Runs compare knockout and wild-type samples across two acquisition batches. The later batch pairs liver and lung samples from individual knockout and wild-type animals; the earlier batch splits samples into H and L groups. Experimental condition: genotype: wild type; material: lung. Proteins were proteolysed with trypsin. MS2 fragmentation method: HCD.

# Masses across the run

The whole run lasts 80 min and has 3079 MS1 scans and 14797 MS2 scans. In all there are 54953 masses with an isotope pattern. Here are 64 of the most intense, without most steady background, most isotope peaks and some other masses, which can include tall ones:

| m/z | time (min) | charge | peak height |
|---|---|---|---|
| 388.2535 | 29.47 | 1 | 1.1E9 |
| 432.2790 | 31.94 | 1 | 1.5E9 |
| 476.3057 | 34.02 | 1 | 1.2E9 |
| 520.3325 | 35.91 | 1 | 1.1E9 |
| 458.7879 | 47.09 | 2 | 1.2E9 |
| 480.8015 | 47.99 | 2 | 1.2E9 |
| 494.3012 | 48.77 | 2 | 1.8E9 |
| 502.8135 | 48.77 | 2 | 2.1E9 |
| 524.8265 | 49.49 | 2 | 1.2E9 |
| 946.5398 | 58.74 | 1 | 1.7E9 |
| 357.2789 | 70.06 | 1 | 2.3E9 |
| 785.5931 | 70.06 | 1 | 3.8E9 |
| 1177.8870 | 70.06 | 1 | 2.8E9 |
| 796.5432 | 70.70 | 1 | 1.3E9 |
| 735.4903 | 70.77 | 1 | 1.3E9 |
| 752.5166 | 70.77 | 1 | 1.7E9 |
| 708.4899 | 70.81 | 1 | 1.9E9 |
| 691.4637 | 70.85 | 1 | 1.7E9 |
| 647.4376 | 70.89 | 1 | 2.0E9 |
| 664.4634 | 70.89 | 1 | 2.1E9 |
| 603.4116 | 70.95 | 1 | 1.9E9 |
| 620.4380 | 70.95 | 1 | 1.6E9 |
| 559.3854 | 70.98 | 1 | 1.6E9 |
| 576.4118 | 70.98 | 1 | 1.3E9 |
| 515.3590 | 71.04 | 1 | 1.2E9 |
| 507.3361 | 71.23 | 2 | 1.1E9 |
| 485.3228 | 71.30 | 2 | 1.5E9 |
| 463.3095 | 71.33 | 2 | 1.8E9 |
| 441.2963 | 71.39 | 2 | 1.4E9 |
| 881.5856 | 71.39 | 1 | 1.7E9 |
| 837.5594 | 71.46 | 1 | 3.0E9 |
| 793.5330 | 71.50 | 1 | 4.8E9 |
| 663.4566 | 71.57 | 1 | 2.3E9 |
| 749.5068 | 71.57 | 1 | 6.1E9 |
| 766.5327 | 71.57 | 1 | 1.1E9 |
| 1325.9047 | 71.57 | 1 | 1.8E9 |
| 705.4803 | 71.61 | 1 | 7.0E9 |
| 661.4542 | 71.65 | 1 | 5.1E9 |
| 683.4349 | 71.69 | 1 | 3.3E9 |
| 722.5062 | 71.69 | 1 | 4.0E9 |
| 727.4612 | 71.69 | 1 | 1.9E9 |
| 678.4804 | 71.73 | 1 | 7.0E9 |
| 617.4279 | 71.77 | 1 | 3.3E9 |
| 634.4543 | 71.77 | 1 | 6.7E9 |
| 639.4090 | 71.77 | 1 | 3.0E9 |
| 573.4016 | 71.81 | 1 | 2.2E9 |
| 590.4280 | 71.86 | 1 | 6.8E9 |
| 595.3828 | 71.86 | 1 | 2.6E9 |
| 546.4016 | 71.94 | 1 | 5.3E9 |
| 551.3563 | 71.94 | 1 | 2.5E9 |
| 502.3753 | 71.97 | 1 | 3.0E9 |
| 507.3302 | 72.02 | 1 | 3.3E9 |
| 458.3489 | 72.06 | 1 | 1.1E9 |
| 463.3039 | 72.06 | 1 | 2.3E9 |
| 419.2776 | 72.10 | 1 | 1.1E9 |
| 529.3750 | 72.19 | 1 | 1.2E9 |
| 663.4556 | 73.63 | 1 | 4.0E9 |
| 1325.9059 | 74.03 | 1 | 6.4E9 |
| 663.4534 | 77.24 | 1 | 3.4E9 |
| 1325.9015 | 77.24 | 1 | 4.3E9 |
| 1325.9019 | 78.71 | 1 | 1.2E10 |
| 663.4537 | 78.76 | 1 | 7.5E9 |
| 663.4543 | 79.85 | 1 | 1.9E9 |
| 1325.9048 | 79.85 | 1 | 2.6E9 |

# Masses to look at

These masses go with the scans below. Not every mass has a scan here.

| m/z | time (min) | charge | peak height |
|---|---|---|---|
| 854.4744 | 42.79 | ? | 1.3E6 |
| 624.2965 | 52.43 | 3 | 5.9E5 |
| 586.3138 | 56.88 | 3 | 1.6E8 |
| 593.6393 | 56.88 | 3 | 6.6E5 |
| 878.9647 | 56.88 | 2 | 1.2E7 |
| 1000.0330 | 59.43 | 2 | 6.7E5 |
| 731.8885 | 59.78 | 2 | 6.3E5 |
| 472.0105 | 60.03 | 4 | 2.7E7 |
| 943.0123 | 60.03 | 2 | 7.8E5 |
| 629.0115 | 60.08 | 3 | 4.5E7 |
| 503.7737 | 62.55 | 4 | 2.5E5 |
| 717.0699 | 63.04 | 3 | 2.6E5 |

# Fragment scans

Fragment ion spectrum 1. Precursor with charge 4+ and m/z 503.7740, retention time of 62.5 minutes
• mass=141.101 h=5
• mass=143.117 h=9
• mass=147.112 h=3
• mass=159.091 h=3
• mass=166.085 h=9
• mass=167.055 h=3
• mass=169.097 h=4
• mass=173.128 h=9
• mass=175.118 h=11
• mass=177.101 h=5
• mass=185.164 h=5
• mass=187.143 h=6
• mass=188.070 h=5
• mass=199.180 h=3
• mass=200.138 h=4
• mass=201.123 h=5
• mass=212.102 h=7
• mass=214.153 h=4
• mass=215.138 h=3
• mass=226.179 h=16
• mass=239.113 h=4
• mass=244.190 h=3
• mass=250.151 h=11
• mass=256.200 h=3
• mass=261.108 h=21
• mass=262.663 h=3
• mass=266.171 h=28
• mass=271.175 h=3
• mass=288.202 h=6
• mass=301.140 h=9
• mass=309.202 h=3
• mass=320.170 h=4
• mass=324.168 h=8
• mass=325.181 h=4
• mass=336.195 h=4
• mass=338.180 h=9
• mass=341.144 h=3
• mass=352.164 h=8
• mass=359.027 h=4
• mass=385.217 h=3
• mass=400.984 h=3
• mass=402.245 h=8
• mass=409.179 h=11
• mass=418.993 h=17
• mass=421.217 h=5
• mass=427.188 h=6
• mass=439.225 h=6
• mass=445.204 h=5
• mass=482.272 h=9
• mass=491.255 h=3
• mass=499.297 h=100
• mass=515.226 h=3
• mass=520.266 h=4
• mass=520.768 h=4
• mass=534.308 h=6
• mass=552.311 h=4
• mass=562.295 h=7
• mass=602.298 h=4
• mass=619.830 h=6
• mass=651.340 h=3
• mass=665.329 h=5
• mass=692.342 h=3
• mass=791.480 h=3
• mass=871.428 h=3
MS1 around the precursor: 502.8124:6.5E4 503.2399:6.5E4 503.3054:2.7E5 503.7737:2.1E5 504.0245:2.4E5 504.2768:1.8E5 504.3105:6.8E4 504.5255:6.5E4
Ions assigned: 175.118: y1+; 288.202: y2+; 402.245: y3+; 499.297: y4+; 250.151: y4++; 201.123: b2+; 338.180: b3+; 439.225: b4+; 552.311: b5+; 871.428: b8+; 665.329: b11++; 271.175: y2-NH3+; 385.217: y3-NH3+; 482.272: y4-NH3+; 619.830: y10-H2O++; 320.170: b3-H2O+; 421.217: b4-H2O+; 520.266: b9-NH3++; 692.342: b12-NH3++; 173.128: a2+; 187.143: internal-TL-CO; 212.102: internal-PN; 215.138: internal-TL; 239.113: internal-HT; 520.768: b9-NH3++ M+1
Interpretation: SLHTLFGDK[+57.0215]LC[+57.0215]AIPNLR
Probability correct: 0.60
Other contenders: SLHTLFGD[+57.0215]KLC[+57.0215]AIPNLR, 0.10
The site of the modification is ambiguous.

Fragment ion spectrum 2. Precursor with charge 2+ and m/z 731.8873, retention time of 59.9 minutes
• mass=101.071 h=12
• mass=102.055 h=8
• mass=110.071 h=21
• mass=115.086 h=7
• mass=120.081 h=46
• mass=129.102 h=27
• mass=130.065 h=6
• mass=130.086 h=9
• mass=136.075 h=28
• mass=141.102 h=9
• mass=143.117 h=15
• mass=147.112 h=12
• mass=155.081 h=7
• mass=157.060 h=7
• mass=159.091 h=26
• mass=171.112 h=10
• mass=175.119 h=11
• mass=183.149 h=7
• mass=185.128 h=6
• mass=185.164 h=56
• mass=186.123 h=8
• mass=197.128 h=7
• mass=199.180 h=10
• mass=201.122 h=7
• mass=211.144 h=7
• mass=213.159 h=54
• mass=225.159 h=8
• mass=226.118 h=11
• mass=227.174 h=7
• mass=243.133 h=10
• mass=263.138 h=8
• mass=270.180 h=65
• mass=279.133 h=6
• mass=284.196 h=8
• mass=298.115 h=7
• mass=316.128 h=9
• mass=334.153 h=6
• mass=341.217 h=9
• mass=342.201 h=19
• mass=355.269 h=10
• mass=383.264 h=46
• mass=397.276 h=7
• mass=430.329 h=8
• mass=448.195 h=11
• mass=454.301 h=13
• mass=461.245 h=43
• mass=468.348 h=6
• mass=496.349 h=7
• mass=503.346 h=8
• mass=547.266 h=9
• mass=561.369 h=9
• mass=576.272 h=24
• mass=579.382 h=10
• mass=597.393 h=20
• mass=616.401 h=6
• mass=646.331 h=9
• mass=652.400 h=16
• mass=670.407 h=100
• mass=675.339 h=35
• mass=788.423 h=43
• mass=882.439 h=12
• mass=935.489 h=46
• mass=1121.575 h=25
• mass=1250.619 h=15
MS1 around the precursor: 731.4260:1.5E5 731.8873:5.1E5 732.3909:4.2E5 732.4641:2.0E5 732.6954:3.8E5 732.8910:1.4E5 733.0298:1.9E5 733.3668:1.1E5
Ions assigned: 175.119: y1+; 461.245: y5+; 576.272: y6+; 935.489: y9+; 1121.575: y10+; 1250.619: y11+; 213.159: b2+; 342.201: b3+; 675.339: b5+; 788.423: b6+; 185.164: a2+; 102.055: Imm-E; 120.081: Imm-F; 159.091: Imm-W
Interpretation: VLEWFLVDGTGAR
Probability correct: 0.99
Other contenders: none

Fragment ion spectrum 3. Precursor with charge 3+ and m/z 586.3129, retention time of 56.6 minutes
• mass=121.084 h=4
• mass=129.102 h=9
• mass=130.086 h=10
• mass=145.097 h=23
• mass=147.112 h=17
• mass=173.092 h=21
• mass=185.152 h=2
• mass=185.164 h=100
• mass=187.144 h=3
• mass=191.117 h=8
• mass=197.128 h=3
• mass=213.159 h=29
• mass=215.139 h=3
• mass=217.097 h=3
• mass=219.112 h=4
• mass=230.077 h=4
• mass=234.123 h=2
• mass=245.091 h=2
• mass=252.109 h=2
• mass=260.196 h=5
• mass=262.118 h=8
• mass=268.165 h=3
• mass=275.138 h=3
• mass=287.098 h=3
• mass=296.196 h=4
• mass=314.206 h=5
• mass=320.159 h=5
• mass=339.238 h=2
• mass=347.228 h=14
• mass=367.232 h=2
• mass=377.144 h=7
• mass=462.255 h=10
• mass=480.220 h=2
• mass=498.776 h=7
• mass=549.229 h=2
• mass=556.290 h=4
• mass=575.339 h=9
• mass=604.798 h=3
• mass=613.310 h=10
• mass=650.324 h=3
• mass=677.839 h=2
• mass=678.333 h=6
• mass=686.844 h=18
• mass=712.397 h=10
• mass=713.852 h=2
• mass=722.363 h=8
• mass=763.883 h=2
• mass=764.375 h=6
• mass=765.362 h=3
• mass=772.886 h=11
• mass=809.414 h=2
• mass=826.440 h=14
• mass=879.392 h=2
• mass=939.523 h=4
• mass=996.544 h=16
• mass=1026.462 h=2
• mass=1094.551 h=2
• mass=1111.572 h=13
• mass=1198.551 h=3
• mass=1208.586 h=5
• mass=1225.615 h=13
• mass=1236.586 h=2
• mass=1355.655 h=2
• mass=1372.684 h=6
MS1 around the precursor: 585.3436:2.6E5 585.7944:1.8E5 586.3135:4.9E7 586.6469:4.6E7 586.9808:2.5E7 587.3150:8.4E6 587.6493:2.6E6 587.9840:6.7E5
Ions assigned: 147.112: y1+; 260.196: y2+; 347.228: y3+; 462.255: y4+; 575.339: y5+; 712.397: y6+; 826.440: y7+; 939.523: y8+; 996.544: y9+; 498.776: y9++; 1111.572: y10+; 556.290: y10++; 1225.615: y11+; 613.310: y11++; 1372.684: y12+; 686.844: y12++; 722.363: y13++; 772.886: y14++; 213.159: b2+; 314.206: b3+; 129.102: y1-H2O+; 130.086: y1-NH3+; 809.414: y7-NH3+; 1094.551: y10-NH3+; 1208.586: y11-NH3+; 604.798: y11-NH3++; 1355.655: y12-NH3+; 677.839: y12-H2O++; 678.333: y12-NH3++; 713.852: y13-NH3++; 763.883: y14-H2O++; 764.375: y14-NH3++; 296.196: b3-H2O+; 367.232: b4-H2O+; 185.164: a2+; 145.097: internal-TA-CO; 173.092: internal-TA; 187.144: internal-IT-CO; 191.117: internal-AF-CO; 197.128: internal-IT-H2O; 215.139: internal-IT; 219.112: internal-AF; 230.077: internal-ND; 234.123: internal-FN-CO; 252.109: internal-NH; 262.118: internal-FN; 287.098: internal-NDG; 320.159: internal-TAF; 377.144: internal-FND; 480.220: internal-NHLD
Interpretation: VITAFNDGLNHLDSLK
Probability correct: 0.99
Other contenders: none

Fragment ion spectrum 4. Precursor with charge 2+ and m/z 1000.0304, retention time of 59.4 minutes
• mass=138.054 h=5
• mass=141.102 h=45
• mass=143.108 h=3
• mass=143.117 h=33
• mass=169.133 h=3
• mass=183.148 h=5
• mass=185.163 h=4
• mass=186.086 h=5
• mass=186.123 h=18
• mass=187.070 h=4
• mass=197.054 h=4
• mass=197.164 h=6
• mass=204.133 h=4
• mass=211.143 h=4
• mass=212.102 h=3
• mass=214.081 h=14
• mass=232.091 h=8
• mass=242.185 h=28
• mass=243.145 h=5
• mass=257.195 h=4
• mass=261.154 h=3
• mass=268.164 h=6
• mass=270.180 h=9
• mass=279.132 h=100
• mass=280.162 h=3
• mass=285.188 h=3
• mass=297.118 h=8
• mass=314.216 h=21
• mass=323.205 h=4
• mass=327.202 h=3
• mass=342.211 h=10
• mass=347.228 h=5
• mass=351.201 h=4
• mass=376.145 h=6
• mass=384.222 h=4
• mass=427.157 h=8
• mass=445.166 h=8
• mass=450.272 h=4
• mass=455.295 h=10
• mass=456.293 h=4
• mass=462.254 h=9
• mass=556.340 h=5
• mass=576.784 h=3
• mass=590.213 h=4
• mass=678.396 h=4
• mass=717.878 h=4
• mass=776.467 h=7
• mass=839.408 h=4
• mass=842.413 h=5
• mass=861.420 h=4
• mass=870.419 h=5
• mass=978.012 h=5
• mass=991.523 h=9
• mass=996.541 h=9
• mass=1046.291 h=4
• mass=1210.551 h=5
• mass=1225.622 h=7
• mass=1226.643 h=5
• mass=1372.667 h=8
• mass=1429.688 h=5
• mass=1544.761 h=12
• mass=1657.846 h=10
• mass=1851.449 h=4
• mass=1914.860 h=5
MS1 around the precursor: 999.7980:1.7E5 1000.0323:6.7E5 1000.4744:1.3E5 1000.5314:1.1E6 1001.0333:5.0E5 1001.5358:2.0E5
Compared with scan 3, this peptide measures about 242.13 Da heavier. Recurring here: that scan's y3+, y4+, y9+, y11+ and y12+. Shifted by that mass: scan 3's b2+ to 455.295 (b3+ here), b3+ to 556.340 (b4+ here).
Ions assigned: 347.228: y3+; 462.254: y4+; 996.541: y9+; 1225.622: y11+; 1372.667: y12+; 1544.761: y14+; 1657.846: y15+; 455.295: b3+; 556.340: b4+; 870.419: b15++; 242.185: y2-H2O+; 861.420: b15-H2O++; 991.523: parent-NH3++
Interpretation: K[+114.0317]VITAFNDGLNHLDSLK
Probability correct: 0.90
Other contenders: none

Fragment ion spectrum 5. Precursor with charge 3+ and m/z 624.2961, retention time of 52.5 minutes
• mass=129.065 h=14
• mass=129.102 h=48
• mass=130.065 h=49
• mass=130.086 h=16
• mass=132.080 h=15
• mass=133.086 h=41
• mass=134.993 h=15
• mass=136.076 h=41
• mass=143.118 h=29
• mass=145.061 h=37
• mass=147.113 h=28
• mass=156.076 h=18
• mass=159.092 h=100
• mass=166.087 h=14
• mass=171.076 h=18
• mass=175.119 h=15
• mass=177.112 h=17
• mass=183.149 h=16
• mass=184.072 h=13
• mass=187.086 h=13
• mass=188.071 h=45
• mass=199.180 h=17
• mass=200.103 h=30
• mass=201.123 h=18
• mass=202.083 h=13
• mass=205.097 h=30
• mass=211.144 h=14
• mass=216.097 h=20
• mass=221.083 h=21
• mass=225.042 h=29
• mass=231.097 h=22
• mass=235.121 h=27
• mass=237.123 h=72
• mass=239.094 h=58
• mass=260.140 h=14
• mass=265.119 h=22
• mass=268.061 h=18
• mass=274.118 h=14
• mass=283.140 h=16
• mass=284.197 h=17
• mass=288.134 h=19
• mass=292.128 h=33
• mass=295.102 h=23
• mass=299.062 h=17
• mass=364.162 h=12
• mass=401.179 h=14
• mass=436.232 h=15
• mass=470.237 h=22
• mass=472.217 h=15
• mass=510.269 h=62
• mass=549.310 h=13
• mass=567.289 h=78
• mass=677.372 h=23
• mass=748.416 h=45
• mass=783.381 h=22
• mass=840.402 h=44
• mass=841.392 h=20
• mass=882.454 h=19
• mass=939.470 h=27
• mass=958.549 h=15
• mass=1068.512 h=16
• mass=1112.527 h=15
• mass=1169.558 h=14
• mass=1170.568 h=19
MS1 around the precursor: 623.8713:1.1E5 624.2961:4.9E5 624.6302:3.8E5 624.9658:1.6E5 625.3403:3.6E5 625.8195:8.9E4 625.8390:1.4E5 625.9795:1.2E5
Ions assigned: 147.113: y1+; 470.237: y3+; 567.289: y4+; 840.402: y6+; 939.470: y7+; 1068.512: y8+; 1169.558: y9+; 145.061: b2+; 216.097: b3+; 129.102: y1-H2O+; 130.086: y1-NH3+; 159.092: Imm-W; 1170.568: y9+ M+1
Interpretation: SGAQATWTEVSWPH[+57.0215]EK
Probability correct: 0.65
Other contenders: SGAQATWTEVSWPHE[+57.0215]K, 0.10
The site of the modification is ambiguous.

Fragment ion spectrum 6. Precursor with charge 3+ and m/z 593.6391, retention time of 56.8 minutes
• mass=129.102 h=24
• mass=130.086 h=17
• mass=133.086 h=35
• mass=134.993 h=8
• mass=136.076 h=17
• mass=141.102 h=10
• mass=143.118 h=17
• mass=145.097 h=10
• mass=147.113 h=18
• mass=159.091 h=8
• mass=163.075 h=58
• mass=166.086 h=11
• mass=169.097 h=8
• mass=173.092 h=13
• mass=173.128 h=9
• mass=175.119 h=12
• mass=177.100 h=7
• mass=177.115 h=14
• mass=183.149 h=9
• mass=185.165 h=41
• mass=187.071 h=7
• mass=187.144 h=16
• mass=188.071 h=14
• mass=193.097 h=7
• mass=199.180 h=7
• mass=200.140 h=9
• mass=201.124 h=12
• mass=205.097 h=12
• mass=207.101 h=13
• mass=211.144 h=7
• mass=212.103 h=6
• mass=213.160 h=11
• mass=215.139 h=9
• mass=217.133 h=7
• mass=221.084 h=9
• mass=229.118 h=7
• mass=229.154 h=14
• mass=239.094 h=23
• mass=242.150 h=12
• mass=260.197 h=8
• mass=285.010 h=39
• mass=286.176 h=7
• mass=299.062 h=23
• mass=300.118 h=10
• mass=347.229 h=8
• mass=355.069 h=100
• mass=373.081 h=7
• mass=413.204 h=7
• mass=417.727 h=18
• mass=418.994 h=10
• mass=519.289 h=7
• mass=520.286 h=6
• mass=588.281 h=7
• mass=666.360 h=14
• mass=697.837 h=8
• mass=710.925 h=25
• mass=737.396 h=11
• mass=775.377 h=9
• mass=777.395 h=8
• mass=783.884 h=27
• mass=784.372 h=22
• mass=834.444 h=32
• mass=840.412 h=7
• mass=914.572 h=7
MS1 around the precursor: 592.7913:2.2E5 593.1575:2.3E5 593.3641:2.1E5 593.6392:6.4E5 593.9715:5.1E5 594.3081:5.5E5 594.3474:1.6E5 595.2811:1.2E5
Ions assigned: 147.113: y1+; 260.197: y2+; 347.229: y3+; 697.837: y12++; 783.884: y14++; 213.160: b2+; 129.102: y1-H2O+; 130.086: y1-NH3+; 185.165: a2+
Interpretation: VITAFNDGLNHLDSLK, carrying a sodium ion in place of a proton (+21.982 Da) at an undetermined site
Probability correct: 0.40
Other contenders: none

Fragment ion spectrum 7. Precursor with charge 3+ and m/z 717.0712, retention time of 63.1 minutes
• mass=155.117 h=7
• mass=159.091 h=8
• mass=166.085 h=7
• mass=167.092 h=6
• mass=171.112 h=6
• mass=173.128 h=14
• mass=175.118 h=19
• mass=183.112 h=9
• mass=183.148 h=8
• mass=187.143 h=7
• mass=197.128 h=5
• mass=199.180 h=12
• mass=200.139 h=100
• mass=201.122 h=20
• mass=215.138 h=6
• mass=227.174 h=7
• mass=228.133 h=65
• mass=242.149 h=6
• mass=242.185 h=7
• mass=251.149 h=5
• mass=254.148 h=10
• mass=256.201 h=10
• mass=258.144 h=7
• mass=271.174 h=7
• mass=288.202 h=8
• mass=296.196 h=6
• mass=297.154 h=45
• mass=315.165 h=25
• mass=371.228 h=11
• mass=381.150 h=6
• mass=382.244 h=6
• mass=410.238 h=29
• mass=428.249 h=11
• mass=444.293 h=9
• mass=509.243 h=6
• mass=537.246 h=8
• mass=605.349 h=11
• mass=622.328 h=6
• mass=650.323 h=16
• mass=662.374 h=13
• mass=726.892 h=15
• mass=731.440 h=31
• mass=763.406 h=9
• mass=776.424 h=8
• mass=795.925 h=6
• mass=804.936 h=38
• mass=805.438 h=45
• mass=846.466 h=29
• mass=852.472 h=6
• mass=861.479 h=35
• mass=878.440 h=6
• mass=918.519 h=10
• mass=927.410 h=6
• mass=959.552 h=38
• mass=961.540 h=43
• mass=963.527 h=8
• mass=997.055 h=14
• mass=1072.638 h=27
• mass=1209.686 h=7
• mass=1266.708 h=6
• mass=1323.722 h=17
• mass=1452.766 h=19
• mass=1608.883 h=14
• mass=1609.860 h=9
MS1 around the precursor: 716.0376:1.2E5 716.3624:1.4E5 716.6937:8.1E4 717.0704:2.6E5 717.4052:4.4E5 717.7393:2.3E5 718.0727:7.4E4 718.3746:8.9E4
Ions assigned: 175.118: y1+; 288.202: y2+; 444.293: y4+; 731.440: y7+; 846.466: y8+; 959.552: y9+; 1072.638: y10+; 1209.686: y11+; 605.349: y11++; 1266.708: y12+; 1323.722: y13+; 662.374: y13++; 1452.766: y14+; 726.892: y14++; 776.424: y15++; 1608.883: y16+; 804.936: y16++; 861.479: y17++; 961.540: y19++; 997.055: y20++; 228.133: b2+; 315.165: b3+; 428.249: b4+; 271.174: y2-NH3+; 795.925: y16-H2O++; 852.472: y17-H2O++; 297.154: b3-H2O+; 410.238: b4-H2O+; 200.139: a2+; 171.112: internal-IG; 173.128: internal-SL-CO; 183.112: internal-SL-H2O; 199.180: internal-LI-CO; 201.122: internal-SL; 227.174: internal-LI; 251.149: internal-HL; 258.144: internal-SLG; 371.228: internal-SLIG; 381.150: internal-EGGH; 805.438: y16++ M+1
Interpretation: [+57.0215]-VASLIGVEGGHLIDSSLGVLR
Probability correct: 0.70
Other contenders: none

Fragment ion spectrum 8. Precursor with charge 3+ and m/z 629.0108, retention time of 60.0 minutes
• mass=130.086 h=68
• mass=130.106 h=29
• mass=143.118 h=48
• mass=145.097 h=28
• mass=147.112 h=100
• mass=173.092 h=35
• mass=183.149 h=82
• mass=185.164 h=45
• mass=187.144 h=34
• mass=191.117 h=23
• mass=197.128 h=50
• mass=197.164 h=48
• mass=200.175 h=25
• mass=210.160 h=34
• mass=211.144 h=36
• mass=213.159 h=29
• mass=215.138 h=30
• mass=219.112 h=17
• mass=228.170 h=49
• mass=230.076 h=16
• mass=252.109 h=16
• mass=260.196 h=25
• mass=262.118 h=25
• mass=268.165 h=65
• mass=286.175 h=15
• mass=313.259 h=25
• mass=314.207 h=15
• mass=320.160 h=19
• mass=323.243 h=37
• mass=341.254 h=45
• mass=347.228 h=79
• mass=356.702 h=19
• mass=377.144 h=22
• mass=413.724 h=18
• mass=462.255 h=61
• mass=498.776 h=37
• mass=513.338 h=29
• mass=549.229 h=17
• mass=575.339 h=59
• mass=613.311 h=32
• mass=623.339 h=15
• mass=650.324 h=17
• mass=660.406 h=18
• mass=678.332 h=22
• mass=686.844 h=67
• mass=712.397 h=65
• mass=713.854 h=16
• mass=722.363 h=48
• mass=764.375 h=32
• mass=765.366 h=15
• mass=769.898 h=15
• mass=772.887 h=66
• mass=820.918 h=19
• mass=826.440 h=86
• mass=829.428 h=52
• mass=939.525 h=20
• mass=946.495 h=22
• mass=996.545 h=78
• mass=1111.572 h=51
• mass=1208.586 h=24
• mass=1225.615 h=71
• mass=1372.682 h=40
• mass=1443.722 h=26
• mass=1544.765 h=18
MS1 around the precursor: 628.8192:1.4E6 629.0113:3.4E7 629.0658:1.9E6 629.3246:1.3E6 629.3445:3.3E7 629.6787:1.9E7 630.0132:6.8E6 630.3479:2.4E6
Against scan 4, the neutral mass is about 114.04 Da lighter. The peaks in common include scan 4's y3+, y4+, y9+, y11+, y12+ and y14+. Shifted by that mass: scan 4's b3+ to 341.254.
Ions assigned: 147.112: y1+; 260.196: y2+; 347.228: y3+; 462.255: y4+; 575.339: y5+; 712.397: y6+; 356.702: y6++; 826.440: y7+; 413.724: y7++; 939.525: y8+; 996.545: y9+; 498.776: y9++; 1111.572: y10+; 1225.615: y11+; 613.311: y11++; 1372.682: y12+; 686.844: y12++; 1443.722: y13+; 722.363: y13++; 1544.765: y14+; 772.887: y14++; 829.428: y15++; 228.170: b2+; 341.254: b3+; 513.338: b5+; 660.406: b6+; 946.495: b9+; 769.898: b14++; 130.086: y1-NH3+; 1208.586: y11-NH3+; 678.332: y12-NH3++; 713.854: y13-NH3++; 764.375: y14-NH3++; 820.918: y15-NH3++; 210.160: b2-H2O+; 211.144: b2-NH3+; 323.243: b3-H2O+; 200.175: a2+; 313.259: a3+; 623.339: parent-NH3+++; 145.097: internal-TA-CO; 173.092: internal-TA; 185.164: internal-VI-CO; 187.144: internal-IT-CO; 191.117: internal-AF-CO; 197.128: internal-IT-H2O; 213.159: internal-VI; 215.138: internal-IT; 219.112: internal-AF; 230.076: internal-ND; 252.109: internal-NH; 262.118: internal-FN; 268.165: internal-ITA-H2O; 286.175: internal-ITA; 314.207: internal-VIT; 320.160: internal-TAF; 377.144: internal-FND
Interpretation: KVITAFNDGLNHLDSLK
Probability correct: 0.99
Other contenders: none

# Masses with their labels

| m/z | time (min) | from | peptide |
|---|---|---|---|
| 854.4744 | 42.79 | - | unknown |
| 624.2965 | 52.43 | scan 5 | SGAQATWTEVSWPH[+57.0215]EK (uncertain) |
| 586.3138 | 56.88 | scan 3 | VITAFNDGLNHLDSLK |
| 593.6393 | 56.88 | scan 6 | VITAFNDGLNHLDSLK plus a sodium ion in place of a proton (+21.982 Da), site not determined (only a guess) |
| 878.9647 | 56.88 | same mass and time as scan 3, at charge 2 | VITAFNDGLNHLDSLK |
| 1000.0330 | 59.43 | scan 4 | K[+114.0317]VITAFNDGLNHLDSLK |
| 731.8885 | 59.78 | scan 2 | VLEWFLVDGTGAR |
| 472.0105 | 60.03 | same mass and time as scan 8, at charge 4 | KVITAFNDGLNHLDSLK |
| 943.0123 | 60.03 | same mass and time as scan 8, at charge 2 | KVITAFNDGLNHLDSLK |
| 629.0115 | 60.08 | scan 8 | KVITAFNDGLNHLDSLK |
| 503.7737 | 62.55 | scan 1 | SLHTLFGDK[+57.0215]LC[+57.0215]AIPNLR (uncertain) |
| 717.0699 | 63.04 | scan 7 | [+57.0215]-VASLIGVEGGHLIDSSLGVLR (uncertain) |